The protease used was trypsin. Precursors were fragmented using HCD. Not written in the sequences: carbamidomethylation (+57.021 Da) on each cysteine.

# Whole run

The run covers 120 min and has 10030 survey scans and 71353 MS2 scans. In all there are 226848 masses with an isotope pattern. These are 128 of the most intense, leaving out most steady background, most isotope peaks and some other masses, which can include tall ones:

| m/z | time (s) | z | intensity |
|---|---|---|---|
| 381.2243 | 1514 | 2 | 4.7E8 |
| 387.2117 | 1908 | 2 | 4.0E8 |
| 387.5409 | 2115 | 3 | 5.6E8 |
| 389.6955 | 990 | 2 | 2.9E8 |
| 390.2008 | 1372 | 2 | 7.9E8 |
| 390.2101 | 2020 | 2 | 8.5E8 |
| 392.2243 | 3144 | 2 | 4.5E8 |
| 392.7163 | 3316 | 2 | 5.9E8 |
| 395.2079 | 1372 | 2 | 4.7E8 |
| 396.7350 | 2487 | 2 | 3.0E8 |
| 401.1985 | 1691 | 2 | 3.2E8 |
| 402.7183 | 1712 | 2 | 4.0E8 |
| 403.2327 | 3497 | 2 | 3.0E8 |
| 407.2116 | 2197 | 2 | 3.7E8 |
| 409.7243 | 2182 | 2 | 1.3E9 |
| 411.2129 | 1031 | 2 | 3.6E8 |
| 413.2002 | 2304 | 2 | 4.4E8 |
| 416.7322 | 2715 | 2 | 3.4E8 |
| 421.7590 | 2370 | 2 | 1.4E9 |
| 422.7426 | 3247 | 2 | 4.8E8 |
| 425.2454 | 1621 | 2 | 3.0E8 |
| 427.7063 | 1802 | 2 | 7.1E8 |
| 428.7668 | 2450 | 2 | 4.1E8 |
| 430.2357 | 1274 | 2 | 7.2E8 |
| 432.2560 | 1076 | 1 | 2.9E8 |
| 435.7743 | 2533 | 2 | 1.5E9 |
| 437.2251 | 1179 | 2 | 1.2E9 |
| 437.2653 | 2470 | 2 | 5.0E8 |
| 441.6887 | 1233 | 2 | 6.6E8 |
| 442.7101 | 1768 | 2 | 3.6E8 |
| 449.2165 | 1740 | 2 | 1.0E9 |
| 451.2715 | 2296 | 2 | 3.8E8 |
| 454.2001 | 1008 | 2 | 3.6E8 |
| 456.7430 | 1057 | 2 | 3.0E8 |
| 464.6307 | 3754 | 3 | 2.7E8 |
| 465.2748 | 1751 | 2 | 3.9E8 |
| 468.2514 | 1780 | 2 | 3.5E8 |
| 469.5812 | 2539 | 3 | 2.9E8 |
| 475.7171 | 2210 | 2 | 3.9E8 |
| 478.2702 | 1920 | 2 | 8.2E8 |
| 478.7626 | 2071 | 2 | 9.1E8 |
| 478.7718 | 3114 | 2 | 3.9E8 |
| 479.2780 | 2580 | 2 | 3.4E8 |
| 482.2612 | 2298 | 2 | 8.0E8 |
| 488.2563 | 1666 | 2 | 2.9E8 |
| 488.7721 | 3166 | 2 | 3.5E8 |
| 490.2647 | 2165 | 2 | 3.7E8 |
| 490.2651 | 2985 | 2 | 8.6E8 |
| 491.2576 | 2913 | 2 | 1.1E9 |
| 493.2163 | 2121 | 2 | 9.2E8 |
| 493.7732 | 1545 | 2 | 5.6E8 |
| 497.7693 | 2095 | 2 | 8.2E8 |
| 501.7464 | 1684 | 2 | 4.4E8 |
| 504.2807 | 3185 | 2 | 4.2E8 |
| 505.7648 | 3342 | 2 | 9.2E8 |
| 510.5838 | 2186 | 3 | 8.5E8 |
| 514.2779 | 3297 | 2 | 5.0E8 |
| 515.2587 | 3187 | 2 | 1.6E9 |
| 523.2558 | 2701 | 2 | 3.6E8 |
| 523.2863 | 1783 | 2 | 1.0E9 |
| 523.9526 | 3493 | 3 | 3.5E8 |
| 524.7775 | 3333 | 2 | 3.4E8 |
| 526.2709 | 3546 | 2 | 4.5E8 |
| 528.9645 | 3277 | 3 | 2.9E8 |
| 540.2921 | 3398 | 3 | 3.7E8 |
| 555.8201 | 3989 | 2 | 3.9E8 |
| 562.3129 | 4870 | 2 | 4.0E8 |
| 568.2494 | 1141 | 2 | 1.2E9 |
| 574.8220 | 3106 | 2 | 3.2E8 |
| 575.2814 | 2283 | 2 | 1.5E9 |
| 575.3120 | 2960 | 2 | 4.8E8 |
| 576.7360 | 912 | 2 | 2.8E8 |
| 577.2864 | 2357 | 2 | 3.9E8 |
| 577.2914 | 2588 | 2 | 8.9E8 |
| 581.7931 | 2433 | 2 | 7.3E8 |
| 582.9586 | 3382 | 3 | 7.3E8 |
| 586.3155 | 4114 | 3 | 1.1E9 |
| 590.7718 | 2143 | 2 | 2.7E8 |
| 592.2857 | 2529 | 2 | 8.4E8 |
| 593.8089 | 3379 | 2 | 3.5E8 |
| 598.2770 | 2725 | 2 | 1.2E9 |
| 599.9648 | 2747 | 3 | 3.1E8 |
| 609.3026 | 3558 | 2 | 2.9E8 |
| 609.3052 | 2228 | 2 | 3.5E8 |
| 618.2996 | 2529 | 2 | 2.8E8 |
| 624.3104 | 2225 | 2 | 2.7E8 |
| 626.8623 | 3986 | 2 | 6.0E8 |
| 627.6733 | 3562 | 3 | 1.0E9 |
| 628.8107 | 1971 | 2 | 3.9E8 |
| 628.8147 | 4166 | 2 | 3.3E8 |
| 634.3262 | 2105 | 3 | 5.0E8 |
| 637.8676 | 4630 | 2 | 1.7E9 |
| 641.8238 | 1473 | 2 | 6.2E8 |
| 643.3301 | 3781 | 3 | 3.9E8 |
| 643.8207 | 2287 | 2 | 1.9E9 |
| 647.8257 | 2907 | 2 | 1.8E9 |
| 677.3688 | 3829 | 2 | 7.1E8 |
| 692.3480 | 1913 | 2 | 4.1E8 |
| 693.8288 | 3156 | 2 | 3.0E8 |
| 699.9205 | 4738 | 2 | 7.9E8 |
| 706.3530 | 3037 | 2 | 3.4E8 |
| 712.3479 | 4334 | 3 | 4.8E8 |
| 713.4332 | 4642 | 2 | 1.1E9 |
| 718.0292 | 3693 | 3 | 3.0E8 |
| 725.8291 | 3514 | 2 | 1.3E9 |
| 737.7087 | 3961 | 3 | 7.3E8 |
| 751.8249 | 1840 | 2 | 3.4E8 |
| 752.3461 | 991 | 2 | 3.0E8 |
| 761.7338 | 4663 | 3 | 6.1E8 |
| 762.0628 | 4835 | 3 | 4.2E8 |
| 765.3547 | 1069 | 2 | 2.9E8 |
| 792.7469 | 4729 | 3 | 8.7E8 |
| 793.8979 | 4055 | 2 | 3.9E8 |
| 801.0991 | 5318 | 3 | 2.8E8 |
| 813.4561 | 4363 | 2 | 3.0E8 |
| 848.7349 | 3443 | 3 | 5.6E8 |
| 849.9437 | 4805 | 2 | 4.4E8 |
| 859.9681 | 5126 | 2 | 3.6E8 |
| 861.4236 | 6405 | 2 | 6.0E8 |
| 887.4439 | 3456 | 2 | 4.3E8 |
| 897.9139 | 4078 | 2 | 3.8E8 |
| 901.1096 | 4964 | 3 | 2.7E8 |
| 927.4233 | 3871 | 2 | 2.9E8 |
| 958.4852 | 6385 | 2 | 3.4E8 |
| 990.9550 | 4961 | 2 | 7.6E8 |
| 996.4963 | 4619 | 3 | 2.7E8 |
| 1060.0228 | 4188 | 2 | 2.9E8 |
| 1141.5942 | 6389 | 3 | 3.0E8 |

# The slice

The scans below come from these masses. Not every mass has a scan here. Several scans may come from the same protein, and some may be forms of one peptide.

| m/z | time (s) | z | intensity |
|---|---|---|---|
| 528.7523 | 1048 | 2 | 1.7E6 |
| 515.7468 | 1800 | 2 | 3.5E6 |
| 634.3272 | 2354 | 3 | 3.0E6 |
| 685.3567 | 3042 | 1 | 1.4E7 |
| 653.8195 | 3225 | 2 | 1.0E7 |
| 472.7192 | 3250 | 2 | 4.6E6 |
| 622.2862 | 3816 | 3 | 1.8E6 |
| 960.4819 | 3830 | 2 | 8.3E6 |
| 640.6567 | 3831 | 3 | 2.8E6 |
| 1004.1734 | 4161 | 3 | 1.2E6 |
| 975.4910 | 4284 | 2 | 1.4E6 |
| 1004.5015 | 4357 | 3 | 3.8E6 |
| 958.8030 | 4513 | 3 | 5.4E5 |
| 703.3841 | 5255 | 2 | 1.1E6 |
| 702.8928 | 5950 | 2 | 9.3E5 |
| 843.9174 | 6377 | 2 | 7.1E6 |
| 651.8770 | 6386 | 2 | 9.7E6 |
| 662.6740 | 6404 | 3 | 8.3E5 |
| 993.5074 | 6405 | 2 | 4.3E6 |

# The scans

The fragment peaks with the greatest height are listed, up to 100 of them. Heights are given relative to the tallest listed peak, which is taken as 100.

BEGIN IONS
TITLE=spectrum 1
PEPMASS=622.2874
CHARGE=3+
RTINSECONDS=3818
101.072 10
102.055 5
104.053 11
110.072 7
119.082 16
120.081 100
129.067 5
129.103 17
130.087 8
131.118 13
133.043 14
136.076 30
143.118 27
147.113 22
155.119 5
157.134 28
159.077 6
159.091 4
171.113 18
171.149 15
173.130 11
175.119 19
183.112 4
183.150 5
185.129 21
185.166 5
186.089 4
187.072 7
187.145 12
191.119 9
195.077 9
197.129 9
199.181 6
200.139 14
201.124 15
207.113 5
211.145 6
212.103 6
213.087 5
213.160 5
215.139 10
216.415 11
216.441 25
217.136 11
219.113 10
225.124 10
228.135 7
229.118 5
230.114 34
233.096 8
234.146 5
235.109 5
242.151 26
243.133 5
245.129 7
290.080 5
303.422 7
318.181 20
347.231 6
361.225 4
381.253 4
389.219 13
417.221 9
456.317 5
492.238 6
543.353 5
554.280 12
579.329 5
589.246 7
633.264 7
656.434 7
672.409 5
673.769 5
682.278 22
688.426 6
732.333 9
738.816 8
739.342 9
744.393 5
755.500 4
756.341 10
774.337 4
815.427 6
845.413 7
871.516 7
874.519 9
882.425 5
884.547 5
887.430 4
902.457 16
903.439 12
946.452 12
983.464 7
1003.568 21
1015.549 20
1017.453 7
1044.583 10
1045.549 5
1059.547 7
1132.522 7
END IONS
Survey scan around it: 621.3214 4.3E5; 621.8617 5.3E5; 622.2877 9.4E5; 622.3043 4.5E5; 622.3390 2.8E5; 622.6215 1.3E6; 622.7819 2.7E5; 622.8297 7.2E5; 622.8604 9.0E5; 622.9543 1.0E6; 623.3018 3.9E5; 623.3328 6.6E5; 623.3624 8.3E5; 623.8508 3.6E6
Candidate: GLFAIGECNFSDHGANR
Match confidence: near certain
Close rivals: n/a
Explained peaks: 102.06 [E immonium], 110.07 [H immonium], 120.08 [F immonium], 133.04 [C(cam) immonium], 143.12 [a2], 171.11 [b2], 175.12 [y1], 242.15 [internal AIG], 318.18 [b3], 361.23 [a4], 389.22 [b4], 417.22 [y4], 554.28 [y5], 589.25 [y10^2], 673.77 [y12-NH3^2], 682.28 [y12^2], 738.82 [y13^2], 756.34 [y7], 774.34 [y14^2], 1017.45 [y9]

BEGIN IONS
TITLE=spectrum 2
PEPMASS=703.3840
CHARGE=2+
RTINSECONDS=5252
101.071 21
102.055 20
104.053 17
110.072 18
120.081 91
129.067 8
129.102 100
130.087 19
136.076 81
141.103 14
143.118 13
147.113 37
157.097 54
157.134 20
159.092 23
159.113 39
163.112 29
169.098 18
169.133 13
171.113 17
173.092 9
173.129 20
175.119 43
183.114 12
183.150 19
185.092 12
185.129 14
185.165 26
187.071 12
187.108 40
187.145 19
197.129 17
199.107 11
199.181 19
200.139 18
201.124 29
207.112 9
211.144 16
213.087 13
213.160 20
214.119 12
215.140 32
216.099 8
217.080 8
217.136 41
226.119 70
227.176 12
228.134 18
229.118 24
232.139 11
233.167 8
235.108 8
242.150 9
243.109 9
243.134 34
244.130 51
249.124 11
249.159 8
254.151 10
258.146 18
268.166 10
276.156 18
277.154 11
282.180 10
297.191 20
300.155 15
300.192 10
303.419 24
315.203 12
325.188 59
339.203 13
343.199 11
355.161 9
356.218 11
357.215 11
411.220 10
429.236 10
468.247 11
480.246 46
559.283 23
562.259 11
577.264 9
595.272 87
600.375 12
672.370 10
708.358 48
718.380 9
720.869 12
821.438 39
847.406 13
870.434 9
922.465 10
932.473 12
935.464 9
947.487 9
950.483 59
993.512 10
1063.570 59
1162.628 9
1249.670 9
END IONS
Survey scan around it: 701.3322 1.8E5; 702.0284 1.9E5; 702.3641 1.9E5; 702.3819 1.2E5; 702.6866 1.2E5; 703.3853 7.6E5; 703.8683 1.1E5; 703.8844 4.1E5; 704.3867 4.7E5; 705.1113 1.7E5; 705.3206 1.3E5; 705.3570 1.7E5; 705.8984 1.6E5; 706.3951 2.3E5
Candidate: GVSVLELIN[+0.9840]GFEK
Match confidence: near certain
Close rivals: n/a
Explained peaks: 102.06 [E immonium], 120.08 [F immonium], 129.10 [a2], 130.09 [y1-NH3], 147.11 [y1], 157.10 [b2], 159.11 [internal VS-CO], 169.10 [internal VS-H2O], 185.17 [internal VL-CO], 187.11 [internal VS], 199.18 [internal LI-CO], 201.12 [internal IN[+0.9840]-CO], 213.16 [internal VL], 215.14 [internal LE-CO], 226.12 [b3-H2O], 227.18 [internal LI], 229.12 [internal IN[+0.9840]], 243.13 [internal LE], 244.13 [b3], 258.15 [y2-H2O], 276.16 [y2], 282.18 [internal SVL-H2O], 300.19 [internal SVL], 315.20 [a4], 325.19 [b4-H2O], 343.20 [b4], 356.22 [internal LEL], 411.22 [y7^2], 429.24 [internal SVLE], 480.25 [y4], 577.26 [y5-H2O], 595.27 [y5], 708.36 [y6], 821.44 [y7], 932.47 [y8-H2O], 950.48 [y8], 1063.57 [y9], 1162.63 [y10], 1249.67 [y11]

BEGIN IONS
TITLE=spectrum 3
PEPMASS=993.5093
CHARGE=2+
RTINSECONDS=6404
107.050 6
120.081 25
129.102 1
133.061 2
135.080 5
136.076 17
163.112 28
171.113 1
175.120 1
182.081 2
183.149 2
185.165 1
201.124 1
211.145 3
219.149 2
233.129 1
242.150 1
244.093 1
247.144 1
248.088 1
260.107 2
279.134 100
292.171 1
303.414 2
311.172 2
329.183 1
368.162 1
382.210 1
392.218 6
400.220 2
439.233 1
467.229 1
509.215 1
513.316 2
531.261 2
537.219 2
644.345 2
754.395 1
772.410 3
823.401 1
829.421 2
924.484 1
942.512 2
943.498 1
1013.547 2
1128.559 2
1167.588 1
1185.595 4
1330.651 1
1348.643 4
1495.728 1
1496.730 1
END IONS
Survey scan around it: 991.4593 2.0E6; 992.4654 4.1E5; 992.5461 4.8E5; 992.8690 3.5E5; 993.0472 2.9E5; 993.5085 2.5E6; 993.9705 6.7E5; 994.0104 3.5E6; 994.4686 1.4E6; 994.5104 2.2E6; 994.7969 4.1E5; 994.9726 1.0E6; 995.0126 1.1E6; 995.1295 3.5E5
Candidate: LGASALMQGLADGYFVLPY
Match confidence: near certain
Close rivals: n/a
Explained peaks: 120.08 [F immonium], 136.08 [Y immonium], 171.11 [b2], 182.08 [y1], 183.15 [internal LP-CO], 211.15 [internal LP], 219.15 [internal FV-CO], 242.15 [b3], 244.09 [internal ADG], 247.14 [internal FV], 260.11 [internal MQ], 279.13 [y2], 311.17 [b4-H2O], 329.18 [b4], 368.16 [internal GYF], 382.21 [b5-H2O], 392.22 [y3], 400.22 [b5], 467.23 [internal GYFV], 644.35 [b7], 754.40 [b8-H2O], 772.41 [b8], 829.42 [b9], 942.51 [b10], 1013.55 [b11], 1167.59 [b13-H2O], 1185.60 [b13], 1330.65 [b14-H2O], 1495.73 [b15], 1496.73 [b15 13C]

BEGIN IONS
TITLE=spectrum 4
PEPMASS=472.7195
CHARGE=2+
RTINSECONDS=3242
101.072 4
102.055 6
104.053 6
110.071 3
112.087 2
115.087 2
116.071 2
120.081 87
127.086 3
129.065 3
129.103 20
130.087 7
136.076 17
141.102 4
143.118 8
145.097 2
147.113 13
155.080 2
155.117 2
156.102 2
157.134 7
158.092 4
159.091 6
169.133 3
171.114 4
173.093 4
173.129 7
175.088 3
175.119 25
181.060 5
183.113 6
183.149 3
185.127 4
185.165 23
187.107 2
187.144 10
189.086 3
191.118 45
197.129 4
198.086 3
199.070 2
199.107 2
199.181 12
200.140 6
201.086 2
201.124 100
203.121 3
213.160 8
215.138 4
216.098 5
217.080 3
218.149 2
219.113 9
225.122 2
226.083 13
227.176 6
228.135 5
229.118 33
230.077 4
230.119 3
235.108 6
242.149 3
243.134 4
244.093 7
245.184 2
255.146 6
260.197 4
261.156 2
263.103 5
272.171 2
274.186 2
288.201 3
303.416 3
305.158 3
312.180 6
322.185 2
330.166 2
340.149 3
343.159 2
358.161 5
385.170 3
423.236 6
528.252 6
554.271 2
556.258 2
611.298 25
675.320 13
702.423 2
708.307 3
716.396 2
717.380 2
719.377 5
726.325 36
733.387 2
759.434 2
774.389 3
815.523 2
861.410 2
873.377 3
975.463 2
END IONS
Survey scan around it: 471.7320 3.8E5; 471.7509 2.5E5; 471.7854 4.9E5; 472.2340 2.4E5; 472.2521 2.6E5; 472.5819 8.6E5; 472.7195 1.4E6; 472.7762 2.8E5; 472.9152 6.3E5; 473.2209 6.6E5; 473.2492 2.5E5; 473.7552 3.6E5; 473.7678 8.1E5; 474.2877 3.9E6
Candidate: AFDGMTFR
Match confidence: near certain
Close rivals: n/a
Explained peaks: 104.05 [M immonium], 112.09 [R-NH3 immonium], 120.08 [F immonium], 158.09 [y1-NH3], 175.12 [y1], 191.12 [a2], 219.11 [b2], 305.16 [y2-NH3], 322.19 [y2], 423.24 [y3], 554.27 [y4], 611.30 [y5], 708.31 [y6-H2O], 726.33 [y6]

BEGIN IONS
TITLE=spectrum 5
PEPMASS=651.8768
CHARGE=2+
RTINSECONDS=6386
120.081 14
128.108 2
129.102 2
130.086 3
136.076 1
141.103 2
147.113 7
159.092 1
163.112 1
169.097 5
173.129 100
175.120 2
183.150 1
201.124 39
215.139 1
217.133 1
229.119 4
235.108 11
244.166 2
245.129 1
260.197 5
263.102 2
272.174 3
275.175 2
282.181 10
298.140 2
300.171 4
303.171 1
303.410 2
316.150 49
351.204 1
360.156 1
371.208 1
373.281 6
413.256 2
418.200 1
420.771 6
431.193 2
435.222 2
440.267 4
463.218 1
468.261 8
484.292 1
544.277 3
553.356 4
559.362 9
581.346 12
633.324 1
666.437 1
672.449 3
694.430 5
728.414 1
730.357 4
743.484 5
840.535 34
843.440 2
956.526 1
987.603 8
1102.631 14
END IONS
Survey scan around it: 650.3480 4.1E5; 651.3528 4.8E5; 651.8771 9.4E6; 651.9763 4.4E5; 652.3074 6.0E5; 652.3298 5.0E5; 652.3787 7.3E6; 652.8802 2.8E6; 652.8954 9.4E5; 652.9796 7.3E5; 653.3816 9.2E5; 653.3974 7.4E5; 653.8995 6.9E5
Candidate: SLDFPALWLLK
Match confidence: near certain
Close rivals: n/a
Explained peaks: 120.08 [F immonium], 129.10 [y1-H2O], 130.09 [y1-NH3], 141.10 [internal PA-CO], 147.11 [y1], 159.09 [W immonium], 169.10 [internal PA], 173.13 [a2], 201.12 [b2], 217.13 [internal FP-CO], 229.12 [internal LD], 235.11 [internal DF-CO], 245.13 [internal FP], 260.20 [y2], 263.10 [internal DF], 272.17 [internal LW-CO], 282.18 [internal PAL], 298.14 [b3-H2O], 300.17 [internal LW], 316.15 [b3], 360.16 [internal DFP], 371.21 [internal ALW], 373.28 [y3], 413.26 [internal LWL], 420.77 [y7^2], 431.19 [internal DFPA], 435.22 [a4], 463.22 [b4], 468.26 [internal PALW], 484.29 [internal ALWL], 559.36 [y4], 581.35 [internal PALWL], 672.45 [y5], 694.43 [internal PALWLL], 743.48 [y6], 840.54 [y7], 987.60 [y8], 1102.63 [y9]

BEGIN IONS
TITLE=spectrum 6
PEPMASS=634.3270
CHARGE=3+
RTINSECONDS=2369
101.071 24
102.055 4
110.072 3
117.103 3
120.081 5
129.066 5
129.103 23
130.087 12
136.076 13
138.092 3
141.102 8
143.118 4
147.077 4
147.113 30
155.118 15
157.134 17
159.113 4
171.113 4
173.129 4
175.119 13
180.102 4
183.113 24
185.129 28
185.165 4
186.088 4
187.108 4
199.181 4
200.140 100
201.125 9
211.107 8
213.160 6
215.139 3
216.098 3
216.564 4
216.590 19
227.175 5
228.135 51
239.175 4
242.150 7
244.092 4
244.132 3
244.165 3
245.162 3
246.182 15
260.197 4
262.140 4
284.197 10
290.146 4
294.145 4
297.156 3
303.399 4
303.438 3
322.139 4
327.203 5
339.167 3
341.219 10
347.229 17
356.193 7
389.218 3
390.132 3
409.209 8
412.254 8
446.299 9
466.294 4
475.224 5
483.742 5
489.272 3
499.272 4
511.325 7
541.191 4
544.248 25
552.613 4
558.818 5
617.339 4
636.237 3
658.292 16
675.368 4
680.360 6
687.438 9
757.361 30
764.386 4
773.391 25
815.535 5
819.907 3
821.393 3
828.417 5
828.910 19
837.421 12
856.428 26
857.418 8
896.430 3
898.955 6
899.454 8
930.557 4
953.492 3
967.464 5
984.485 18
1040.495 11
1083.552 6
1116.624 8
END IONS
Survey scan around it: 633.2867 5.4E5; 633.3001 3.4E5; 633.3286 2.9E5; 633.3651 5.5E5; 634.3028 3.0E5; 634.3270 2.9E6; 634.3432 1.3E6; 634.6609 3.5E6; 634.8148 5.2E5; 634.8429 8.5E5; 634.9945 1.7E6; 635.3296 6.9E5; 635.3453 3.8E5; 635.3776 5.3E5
Candidate: NLQGENEGEDKGAIVTVK
Match confidence: near certain
Close rivals: n/a
Explained peaks: 101.07 [Q immonium], 102.06 [E immonium], 129.10 [y1-H2O], 130.09 [y1-NH3], 147.11 [y1], 200.14 [a2], 211.11 [b2-NH3], 215.14 [y4-NH3^2], 228.14 [b2], 242.15 [internal GAI], 246.18 [y2], 284.20 [internal AIV], 339.17 [b3-NH3], 341.22 [internal GAIV], 347.23 [y3], 356.19 [b3], 446.30 [y4], 558.82 [y11^2], 680.36 [y13^2], 687.44 [y7], 764.39 [y15-H2O^2], 773.39 [y15^2], 815.54 [y8], 828.42 [y16-H2O^2], 828.91 [y16-NH3^2], 837.42 [y16^2], 930.56 [y9], 1116.62 [y11]

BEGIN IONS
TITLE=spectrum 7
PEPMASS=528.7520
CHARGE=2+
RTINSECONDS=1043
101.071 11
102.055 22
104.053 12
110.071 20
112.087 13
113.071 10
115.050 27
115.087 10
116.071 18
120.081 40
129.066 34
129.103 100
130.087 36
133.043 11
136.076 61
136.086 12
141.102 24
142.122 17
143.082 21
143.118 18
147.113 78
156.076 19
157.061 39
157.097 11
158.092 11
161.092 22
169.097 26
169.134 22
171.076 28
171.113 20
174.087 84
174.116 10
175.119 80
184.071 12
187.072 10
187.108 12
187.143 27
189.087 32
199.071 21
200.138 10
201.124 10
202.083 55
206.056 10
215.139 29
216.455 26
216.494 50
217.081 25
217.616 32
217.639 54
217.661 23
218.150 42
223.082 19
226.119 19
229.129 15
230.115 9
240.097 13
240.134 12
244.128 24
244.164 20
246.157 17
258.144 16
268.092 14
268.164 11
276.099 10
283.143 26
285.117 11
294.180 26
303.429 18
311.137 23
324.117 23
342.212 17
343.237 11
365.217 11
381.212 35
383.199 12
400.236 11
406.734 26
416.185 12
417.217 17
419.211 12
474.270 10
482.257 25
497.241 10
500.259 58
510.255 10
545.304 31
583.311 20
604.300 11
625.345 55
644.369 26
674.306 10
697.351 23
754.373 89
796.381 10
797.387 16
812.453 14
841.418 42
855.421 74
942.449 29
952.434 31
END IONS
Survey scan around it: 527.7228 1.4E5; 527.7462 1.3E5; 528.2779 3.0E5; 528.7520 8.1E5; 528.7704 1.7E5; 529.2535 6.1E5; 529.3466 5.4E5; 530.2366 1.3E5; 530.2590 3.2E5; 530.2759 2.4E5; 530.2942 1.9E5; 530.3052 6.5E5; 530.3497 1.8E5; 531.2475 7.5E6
Candidate: NSTGNTTSFK
Match confidence: near certain
Close rivals: n/a
Explained peaks: 120.08 [F immonium], 129.10 [y1-H2O], 130.09 [y1-NH3], 147.11 [y1], 174.09 [a2], 184.07 [b2-H2O], 202.08 [b2], 285.12 [b3-H2O], 294.18 [y2], 381.21 [y3], 419.21 [y8-H2O^2], 482.26 [y4], 583.31 [y5], 697.35 [y6], 754.37 [y7], 855.42 [y8], 942.45 [y9]

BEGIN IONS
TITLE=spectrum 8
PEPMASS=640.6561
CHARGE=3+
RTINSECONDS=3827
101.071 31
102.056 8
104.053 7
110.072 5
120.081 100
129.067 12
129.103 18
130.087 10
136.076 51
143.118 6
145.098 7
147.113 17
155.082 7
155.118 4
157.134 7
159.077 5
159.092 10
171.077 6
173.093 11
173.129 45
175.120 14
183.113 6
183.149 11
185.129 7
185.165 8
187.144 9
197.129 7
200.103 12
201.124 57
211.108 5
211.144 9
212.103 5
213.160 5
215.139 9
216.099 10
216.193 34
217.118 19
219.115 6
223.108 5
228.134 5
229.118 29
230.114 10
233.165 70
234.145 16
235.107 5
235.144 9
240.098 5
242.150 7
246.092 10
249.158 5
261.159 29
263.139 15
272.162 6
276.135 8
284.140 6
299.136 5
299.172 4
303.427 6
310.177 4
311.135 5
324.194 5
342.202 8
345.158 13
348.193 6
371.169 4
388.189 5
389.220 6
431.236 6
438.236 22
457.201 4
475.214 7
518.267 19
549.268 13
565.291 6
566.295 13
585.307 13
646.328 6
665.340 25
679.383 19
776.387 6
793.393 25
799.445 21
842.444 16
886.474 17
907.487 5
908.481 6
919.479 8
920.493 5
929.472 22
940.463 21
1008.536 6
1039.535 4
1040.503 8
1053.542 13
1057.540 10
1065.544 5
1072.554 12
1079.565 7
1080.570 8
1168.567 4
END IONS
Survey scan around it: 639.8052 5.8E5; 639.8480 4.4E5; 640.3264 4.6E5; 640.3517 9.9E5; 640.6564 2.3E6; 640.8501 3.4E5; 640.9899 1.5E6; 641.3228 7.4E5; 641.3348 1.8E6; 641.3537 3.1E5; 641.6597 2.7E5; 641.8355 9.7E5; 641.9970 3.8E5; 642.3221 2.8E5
Candidate: FLSSTQAQQSYLQGFSK
Match confidence: near certain
Close rivals: n/a
Explained peaks: 101.07 [Q immonium], 120.08 [F immonium], 129.10 [y1-H2O], 130.09 [y1-NH3], 136.08 [Y immonium], 147.11 [y1], 211.11 [y4-NH3^2], 217.12 [y2-NH3], 233.17 [a2], 234.15 [y2], 261.16 [b2], 299.17 [internal LQG], 348.19 [b3], 438.24 [y4], 518.27 [b5-H2O], 549.27 [y5-NH3], 566.30 [y5], 646.33 [b6-H2O], 679.38 [y6], 842.44 [y7], 929.47 [y8], 1039.54 [y9-H2O], 1040.50 [y9-NH3], 1057.54 [y9], 1168.57 [y10-NH3]

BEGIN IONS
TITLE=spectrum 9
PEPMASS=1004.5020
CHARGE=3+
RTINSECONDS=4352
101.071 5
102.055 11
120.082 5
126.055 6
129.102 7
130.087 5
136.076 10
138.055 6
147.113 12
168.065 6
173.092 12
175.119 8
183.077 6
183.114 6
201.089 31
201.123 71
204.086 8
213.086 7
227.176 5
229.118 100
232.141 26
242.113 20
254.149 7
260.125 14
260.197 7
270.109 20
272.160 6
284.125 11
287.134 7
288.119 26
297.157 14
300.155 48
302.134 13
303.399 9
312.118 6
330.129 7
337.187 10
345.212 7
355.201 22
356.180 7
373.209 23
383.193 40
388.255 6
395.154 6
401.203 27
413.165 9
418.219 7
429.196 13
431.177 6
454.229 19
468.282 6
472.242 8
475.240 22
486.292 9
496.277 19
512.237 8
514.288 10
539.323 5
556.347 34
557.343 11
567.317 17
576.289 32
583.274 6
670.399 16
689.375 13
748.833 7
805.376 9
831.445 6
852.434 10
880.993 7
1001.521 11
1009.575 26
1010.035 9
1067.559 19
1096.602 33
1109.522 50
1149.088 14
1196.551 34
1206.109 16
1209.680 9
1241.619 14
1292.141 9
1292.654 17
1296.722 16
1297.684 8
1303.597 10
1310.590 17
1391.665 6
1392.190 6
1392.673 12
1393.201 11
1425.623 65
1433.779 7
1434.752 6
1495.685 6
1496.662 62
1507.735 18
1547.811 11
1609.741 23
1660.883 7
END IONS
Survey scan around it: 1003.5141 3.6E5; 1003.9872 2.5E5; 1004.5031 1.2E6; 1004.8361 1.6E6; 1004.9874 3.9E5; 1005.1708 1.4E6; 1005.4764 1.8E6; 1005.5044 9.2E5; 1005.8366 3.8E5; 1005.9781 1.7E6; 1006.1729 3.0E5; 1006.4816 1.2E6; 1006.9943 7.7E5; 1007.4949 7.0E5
Candidate: VEAETANYN[+0.9840]QMVINHSISPLENPAQIK
Match confidence: likely
Close rivals: VEAETANYNQMVIN[+0.9840]HSISPLENPAQIK [long shot]
Explained peaks for the first candidate: 101.07 [Q immonium], 102.06 [E immonium], 129.10 [y1-H2O], 130.09 [y1-NH3], 136.08 [Y immonium], 147.11 [y1], 201.12 [a2], 229.12 [b2], 260.20 [y2], 272.16 [a3], 284.13 [internal AET-H2O], 287.13 [internal TAN], 297.16 [internal PAQ], 300.16 [b3], 302.13 [internal AET], 312.12 [internal EAE-H2O], 330.13 [internal EAE], 388.26 [y3], 401.20 [a4], 429.20 [b4], 431.18 [internal EAET], 454.23 [internal PLEN], 496.28 [y9-H2O^2], 512.24 [b5-H2O], 539.32 [y5-NH3], 556.35 [y5], 583.27 [b6-H2O], 670.40 [y6], 1001.52 [y18-NH3^2], 1009.58 [y9], 1010.04 [y18^2], 1067.56 [y19^2], 1096.60 [y10], 1149.09 [y20^2], 1206.11 [y21^2], 1209.68 [y11], 1241.62 [y22^2], 1292.14 [y23^2], 1292.65 [y23^2 13C], 1296.72 [y12], 1303.60 [b24-H2O^2], 1392.19 [y25^2], 1433.78 [y13], 1547.81 [y14], 1660.88 [y15]

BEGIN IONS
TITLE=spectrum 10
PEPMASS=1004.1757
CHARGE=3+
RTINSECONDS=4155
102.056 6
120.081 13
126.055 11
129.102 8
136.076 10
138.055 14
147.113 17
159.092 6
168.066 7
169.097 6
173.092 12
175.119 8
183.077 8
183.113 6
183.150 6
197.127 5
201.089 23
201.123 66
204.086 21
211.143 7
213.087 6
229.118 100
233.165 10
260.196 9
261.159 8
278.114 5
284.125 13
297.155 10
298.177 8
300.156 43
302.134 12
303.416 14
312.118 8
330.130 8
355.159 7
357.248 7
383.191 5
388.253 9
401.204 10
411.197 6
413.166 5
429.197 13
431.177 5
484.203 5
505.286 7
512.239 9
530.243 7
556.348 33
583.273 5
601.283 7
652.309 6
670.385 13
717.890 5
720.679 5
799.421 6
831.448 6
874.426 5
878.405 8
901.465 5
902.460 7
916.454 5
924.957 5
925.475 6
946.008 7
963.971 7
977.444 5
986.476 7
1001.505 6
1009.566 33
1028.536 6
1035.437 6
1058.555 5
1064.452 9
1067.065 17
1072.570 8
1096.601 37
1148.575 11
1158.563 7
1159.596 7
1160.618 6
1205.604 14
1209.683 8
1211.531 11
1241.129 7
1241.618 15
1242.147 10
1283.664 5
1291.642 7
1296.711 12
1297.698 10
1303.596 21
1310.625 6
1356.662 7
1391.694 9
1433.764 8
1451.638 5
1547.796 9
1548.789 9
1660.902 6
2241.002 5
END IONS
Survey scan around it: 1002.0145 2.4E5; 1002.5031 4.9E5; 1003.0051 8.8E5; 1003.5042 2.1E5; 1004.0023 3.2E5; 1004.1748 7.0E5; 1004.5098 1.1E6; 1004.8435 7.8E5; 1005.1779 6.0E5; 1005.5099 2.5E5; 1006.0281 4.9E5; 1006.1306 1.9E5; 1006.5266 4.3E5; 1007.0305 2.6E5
Candidate: VEAETANYNQMVINHSISPLENPAQIK
Match confidence: near certain
Close rivals: n/a
Explained peaks: 102.06 [E immonium], 129.10 [y1-H2O], 136.08 [Y immonium], 147.11 [y1], 169.10 [internal PA], 173.09 [internal TA], 183.08 [internal EA-H2O], 183.15 [internal PL-CO], 201.09 [internal EA], 201.12 [a2], 211.14 [internal PL], 229.12 [b2], 260.20 [y2], 278.11 [internal NY], 284.13 [internal AET-H2O], 297.16 [internal PAQ], 298.18 [internal ISP], 300.16 [b3], 302.13 [internal AET], 312.12 [internal EAE-H2O], 330.13 [internal EAE], 388.25 [y3], 401.20 [a4], 411.20 [internal NPAQ], 429.20 [b4], 431.18 [internal EAET], 505.29 [y9^2], 512.24 [b5-H2O], 530.24 [b5], 556.35 [y5], 583.27 [b6-H2O], 601.28 [b6], 670.39 [y6], 799.42 [y7], 946.01 [y17^2], 1009.57 [y9], 1058.56 [y19-NH3^2], 1067.07 [y19^2], 1096.60 [y10], 1148.58 [y20^2], 1205.60 [y21^2], 1209.68 [y11], 1241.13 [y22^2], 1291.64 [y23^2], 1296.71 [y12], 1303.60 [b24-NH3^2], 1391.69 [y25^2], 1433.76 [y13], 1547.80 [y14], 1548.79 [y14 13C], 1660.90 [y15]

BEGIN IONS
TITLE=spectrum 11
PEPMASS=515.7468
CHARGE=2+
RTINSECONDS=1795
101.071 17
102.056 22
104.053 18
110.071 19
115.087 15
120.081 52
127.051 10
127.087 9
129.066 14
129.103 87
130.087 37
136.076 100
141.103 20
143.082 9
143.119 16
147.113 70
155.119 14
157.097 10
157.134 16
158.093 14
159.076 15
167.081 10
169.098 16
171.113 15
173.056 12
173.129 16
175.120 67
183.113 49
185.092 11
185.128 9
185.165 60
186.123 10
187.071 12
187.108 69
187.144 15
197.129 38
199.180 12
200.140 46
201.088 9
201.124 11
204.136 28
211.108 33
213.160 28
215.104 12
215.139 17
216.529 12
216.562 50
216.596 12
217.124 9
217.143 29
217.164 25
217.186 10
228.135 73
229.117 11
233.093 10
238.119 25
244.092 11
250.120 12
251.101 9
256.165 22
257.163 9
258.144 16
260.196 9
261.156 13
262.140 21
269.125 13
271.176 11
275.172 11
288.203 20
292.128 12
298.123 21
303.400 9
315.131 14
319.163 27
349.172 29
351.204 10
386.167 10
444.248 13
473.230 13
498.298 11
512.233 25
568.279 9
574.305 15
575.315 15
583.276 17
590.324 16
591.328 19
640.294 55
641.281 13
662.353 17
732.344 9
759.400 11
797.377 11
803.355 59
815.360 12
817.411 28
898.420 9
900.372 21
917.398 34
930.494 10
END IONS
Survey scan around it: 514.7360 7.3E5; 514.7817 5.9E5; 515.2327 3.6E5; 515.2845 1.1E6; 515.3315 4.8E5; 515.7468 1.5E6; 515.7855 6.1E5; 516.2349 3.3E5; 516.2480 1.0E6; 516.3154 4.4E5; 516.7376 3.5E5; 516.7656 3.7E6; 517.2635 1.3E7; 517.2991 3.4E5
Candidate: INYGAYSDK
Match confidence: near certain
Close rivals: n/a
Explained peaks: 129.10 [y1-H2O], 130.09 [y1-NH3], 136.08 [Y immonium], 147.11 [y1], 200.14 [a2], 211.11 [b2-NH3], 228.14 [b2], 262.14 [y2], 292.13 [internal YGA], 349.17 [y3], 512.23 [y4], 583.28 [y5], 640.29 [y6], 803.36 [y7], 900.37 [y8-NH3], 917.40 [y8]

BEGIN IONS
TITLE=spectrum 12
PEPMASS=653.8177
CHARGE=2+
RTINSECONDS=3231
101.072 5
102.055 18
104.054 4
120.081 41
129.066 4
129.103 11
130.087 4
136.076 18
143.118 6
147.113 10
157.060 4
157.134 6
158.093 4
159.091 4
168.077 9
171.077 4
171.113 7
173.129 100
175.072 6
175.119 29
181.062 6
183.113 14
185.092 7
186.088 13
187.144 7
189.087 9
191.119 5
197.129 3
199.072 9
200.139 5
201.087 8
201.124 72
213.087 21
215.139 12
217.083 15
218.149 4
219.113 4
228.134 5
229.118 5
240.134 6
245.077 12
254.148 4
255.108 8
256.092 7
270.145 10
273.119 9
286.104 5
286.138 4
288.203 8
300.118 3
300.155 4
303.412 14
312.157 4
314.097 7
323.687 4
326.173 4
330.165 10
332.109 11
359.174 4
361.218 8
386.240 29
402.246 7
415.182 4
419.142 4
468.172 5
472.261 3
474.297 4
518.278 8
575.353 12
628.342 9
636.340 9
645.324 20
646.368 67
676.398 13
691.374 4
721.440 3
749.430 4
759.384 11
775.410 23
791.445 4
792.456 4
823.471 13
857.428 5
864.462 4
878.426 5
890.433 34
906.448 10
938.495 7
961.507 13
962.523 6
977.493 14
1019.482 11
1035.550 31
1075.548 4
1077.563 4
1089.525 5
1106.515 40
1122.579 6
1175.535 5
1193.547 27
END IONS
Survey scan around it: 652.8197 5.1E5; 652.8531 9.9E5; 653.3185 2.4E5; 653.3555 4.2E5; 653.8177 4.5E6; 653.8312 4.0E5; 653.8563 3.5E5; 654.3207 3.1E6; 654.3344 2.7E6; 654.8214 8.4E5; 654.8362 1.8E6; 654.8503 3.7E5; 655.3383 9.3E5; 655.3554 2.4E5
Candidate: ISSEDEPFNLR
Match confidence: near certain
Close rivals: n/a
Explained peaks: 102.06 [E immonium], 120.08 [F immonium], 157.06 [internal SS-H2O], 158.09 [y1-NH3], 173.13 [a2], 175.07 [internal SS], 175.12 [y1], 183.11 [b2-H2O], 189.09 [internal SE-CO], 199.07 [internal SE-H2O], 200.14 [internal NL-CO], 201.12 [b2], 217.08 [internal SE], 228.13 [internal NL], 245.08 [internal ED], 270.15 [b3-H2O], 288.20 [y2], 314.10 [internal SED-H2O], 323.69 [y5^2], 332.11 [internal SED], 359.17 [internal PFN], 402.25 [y3], 419.14 [internal SSED], 646.37 [y5], 775.41 [y6], 890.43 [y7], 1019.48 [y8], 1106.52 [y9], 1175.54 [y10-H2O], 1193.55 [y10]

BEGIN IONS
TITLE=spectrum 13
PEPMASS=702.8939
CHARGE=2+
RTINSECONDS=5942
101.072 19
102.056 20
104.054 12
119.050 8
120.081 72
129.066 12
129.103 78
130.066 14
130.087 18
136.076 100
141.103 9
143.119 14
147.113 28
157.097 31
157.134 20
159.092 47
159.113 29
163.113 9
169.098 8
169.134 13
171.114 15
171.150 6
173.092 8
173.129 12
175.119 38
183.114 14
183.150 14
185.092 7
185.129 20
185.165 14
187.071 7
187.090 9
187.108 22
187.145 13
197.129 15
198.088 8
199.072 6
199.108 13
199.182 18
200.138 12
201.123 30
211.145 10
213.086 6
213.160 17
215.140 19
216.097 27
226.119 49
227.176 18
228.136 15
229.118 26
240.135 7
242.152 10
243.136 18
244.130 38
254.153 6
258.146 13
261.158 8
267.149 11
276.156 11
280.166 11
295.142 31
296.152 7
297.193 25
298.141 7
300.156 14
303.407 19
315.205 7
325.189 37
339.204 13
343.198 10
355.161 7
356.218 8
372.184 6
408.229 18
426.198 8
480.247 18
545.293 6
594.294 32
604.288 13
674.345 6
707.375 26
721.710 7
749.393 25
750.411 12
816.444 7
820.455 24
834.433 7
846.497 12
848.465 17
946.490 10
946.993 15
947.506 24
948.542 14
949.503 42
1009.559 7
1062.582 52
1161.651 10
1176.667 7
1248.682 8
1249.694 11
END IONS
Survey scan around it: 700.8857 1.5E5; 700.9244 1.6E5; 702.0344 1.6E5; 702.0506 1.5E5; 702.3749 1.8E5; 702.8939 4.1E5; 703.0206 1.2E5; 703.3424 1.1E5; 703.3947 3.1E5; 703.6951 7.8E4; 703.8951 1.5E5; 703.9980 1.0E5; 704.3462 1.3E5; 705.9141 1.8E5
Against scan 2, this peptide measures about 0.98 Da lighter. Recurring here: scan 2's b2, b3, b4, y1, y2 and y4. Moved by the same mass: that scan's y5 to 594.29, y6 to 707.38, y7 to 820.46, y8 to 949.50, y9 to 1062.58.
Candidate: GVSVLELINGFEK
Match confidence: near certain
Close rivals: n/a
Explained peaks: 102.06 [E immonium], 120.08 [F immonium], 129.10 [a2], 130.09 [y1-NH3], 147.11 [y1], 157.10 [b2], 226.12 [b3-H2O], 244.13 [b3], 258.15 [y2-H2O], 276.16 [y2], 315.21 [a4], 325.19 [b4-H2O], 343.20 [b4], 356.22 [internal LEL], 480.25 [y4], 594.29 [y5], 707.38 [y6], 820.46 [y7], 949.50 [y8], 1062.58 [y9], 1161.65 [y10], 1248.68 [y11], 1249.69 [y11 13C]

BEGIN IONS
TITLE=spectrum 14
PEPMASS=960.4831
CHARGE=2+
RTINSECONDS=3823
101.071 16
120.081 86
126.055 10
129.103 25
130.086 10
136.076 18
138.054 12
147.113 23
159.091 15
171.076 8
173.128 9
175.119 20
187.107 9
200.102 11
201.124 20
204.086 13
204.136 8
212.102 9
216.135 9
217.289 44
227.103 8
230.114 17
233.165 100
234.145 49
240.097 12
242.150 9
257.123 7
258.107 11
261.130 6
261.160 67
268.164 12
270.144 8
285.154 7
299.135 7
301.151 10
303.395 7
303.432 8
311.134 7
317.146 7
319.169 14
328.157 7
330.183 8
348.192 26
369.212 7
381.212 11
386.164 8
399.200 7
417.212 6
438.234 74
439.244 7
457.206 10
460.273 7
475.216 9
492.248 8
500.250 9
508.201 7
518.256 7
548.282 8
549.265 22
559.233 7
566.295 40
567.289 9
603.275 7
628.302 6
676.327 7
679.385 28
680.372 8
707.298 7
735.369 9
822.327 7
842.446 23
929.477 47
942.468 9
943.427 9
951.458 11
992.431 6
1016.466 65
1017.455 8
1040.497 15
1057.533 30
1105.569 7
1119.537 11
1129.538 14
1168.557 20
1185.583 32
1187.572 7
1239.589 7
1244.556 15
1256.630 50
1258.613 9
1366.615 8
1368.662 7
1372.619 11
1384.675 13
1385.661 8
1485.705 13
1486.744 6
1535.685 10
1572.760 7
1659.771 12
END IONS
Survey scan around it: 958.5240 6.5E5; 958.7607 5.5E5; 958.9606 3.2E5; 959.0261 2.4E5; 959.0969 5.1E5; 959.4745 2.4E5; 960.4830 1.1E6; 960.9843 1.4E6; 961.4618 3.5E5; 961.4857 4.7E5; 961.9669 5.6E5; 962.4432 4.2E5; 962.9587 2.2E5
The same neutral mass as scan 8, in a different charge state and at about the same time. Shared peaks include that scan's y1, y2, y4, y5, y6, y7, y8 and y9.
Candidate: FLSSTQAQQSYLQGFSK
Match confidence: near certain
Close rivals: n/a
Explained peaks: 101.07 [Q immonium], 120.08 [F immonium], 129.10 [y1-H2O], 130.09 [y1-NH3], 136.08 [Y immonium], 147.11 [y1], 173.13 [internal LS-CO], 200.10 [internal QA], 201.12 [internal LS], 212.10 [internal TQ-H2O], 216.14 [y2-H2O], 230.11 [internal TQ], 233.17 [a2], 234.15 [y2], 242.15 [internal LQ], 257.12 [internal QQ], 261.16 [b2], 299.14 [internal STQ-H2O], 301.15 [internal TQA], 317.15 [internal STQ], 330.18 [b3-H2O], 348.19 [b3], 381.21 [y3], 417.21 [b4-H2O], 438.23 [y4], 492.25 [internal QSYL], 518.26 [b5-H2O], 548.28 [y5-H2O], 549.27 [y5-NH3], 566.30 [y5], 679.39 [y6], 735.37 [b7], 842.45 [y7], 929.48 [y8], 951.46 [precursor-H2O^2], 1040.50 [y9-NH3], 1057.53 [y9], 1168.56 [y10-NH3], 1185.58 [y10], 1239.59 [y11-NH3], 1256.63 [y11], 1384.68 [y12], 1485.71 [y13], 1572.76 [y14], 1659.77 [y15]

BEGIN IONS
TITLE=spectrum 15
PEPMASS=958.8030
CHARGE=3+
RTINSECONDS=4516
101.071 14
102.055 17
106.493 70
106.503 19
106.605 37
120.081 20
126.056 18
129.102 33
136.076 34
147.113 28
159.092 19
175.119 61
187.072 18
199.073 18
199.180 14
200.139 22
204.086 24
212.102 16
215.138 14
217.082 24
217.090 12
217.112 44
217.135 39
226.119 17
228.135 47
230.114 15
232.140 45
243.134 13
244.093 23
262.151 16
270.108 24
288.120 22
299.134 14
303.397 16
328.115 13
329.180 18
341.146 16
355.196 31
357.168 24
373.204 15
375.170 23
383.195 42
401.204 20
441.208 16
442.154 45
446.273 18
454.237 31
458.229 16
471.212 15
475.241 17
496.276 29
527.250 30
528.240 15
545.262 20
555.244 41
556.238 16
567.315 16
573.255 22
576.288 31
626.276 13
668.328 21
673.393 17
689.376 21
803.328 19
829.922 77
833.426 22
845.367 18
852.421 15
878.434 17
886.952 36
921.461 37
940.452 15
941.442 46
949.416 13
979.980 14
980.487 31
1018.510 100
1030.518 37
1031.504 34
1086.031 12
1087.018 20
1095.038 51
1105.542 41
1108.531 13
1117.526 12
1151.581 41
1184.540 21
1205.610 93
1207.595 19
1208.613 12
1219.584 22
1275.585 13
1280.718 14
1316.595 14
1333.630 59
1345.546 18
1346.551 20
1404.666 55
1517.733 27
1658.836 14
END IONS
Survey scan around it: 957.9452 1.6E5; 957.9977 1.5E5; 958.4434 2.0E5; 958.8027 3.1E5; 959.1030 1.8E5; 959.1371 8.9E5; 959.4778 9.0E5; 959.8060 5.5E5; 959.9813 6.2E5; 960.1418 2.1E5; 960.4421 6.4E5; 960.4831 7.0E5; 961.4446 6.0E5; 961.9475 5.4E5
Candidate: ESEGGLIETWNPNNKPFQCAGVALSR
Match confidence: near certain
Close rivals: n/a
Explained peaks: 101.07 [Q immonium], 102.06 [a1], 120.08 [F immonium], 159.09 [W immonium], 175.12 [y1], 199.07 [b2-H2O], 217.08 [b2], 228.14 [internal GGL], 244.09 [internal EGG], 262.15 [y2], 328.12 [b3-H2O], 442.15 [b5-H2O], 446.27 [y4], 555.24 [b6-H2O], 573.26 [b6], 668.33 [b7-H2O], 673.39 [y7], 829.92 [y15^2], 833.43 [y8], 878.43 [y16-NH3^2], 886.95 [y16^2], 979.98 [y17^2], 980.49 [y17^2 13C], 1030.52 [y18^2], 1086.03 [y19-H2O^2], 1095.04 [y19^2], 1151.58 [y20^2], 1205.61 [y11], 1658.84 [y15]

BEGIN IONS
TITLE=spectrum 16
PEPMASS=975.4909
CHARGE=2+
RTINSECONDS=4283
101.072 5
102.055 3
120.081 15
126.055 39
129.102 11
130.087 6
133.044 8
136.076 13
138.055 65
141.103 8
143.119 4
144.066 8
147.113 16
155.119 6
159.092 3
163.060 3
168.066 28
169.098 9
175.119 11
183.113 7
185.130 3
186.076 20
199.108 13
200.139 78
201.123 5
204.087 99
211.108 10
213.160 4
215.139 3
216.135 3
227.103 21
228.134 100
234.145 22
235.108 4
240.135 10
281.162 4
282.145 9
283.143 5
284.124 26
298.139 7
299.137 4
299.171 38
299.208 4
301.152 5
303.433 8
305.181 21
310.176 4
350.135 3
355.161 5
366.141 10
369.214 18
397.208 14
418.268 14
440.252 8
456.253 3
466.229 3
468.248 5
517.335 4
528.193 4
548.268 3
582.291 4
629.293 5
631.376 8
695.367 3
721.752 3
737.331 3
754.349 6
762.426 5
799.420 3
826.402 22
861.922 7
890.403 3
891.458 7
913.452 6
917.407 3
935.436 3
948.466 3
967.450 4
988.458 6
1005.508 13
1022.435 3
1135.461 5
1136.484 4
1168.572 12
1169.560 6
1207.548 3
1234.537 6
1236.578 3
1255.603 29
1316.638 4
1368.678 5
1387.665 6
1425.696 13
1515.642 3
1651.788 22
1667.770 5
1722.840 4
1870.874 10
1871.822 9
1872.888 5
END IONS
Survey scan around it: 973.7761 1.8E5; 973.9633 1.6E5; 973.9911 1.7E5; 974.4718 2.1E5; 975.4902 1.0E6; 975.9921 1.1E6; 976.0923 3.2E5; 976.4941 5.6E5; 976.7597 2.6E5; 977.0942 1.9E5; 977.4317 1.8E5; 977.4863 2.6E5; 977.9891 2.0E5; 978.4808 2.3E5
Candidate: NIAPEGISYNEMNVLASK
Match confidence: near certain
Close rivals: n/a
Explained peaks: 102.06 [E immonium], 129.10 [y1-H2O], 130.09 [y1-NH3], 136.08 [Y immonium], 141.10 [internal AP-CO], 147.11 [y1], 169.10 [internal AP], 183.11 [internal IS-H2O], 185.13 [internal IA], 199.11 [internal PE-CO], 200.14 [a2], 201.12 [internal IS], 211.11 [b2-NH3], 213.16 [internal VL], 216.14 [y2-H2O], 227.10 [internal PE], 228.13 [b2], 234.15 [y2], 281.16 [b3-H2O], 282.15 [b3-NH3], 284.12 [internal PEG], 298.14 [internal APE], 299.17 [b3], 305.18 [y3], 355.16 [internal APEG], 397.21 [internal PEGI], 418.27 [y4], 517.34 [y5], 582.29 [b6], 631.38 [y6], 695.37 [b7], 762.43 [y7], 826.40 [y15^2], 861.92 [y16^2], 891.46 [y8], 1005.51 [y9], 1168.57 [y10], 1255.60 [y11], 1368.68 [y12], 1425.70 [y13], 1651.79 [y15], 1722.84 [y16]

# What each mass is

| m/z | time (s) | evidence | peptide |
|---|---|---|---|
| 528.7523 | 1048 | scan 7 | NSTGNTTSFK |
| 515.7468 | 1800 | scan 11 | INYGAYSDK |
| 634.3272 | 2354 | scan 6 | NLQGENEGEDKGAIVTVK |
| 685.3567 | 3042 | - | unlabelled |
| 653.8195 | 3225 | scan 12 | ISSEDEPFNLR |
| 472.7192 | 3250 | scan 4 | AFDGMTFR |
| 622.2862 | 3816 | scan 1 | GLFAIGECNFSDHGANR |
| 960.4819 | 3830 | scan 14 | FLSSTQAQQSYLQGFSK |
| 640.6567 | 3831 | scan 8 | FLSSTQAQQSYLQGFSK |
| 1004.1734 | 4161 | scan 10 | VEAETANYNQMVINHSISPLENPAQIK |
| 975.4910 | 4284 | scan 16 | NIAPEGISYNEMNVLASK |
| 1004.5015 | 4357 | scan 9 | VEAETANYN[+0.9840]QMVINHSISPLENPAQIK (site uncertain) |
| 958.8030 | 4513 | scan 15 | ESEGGLIETWNPNNKPFQCAGVALSR |
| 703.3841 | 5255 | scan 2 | GVSVLELIN[+0.9840]GFEK |
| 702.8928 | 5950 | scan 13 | GVSVLELINGFEK |
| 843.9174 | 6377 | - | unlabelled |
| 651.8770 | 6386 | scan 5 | SLDFPALWLLK |
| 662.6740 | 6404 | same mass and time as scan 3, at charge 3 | LGASALMQGLADGYFVLPY |
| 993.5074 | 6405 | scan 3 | LGASALMQGLADGYFVLPY |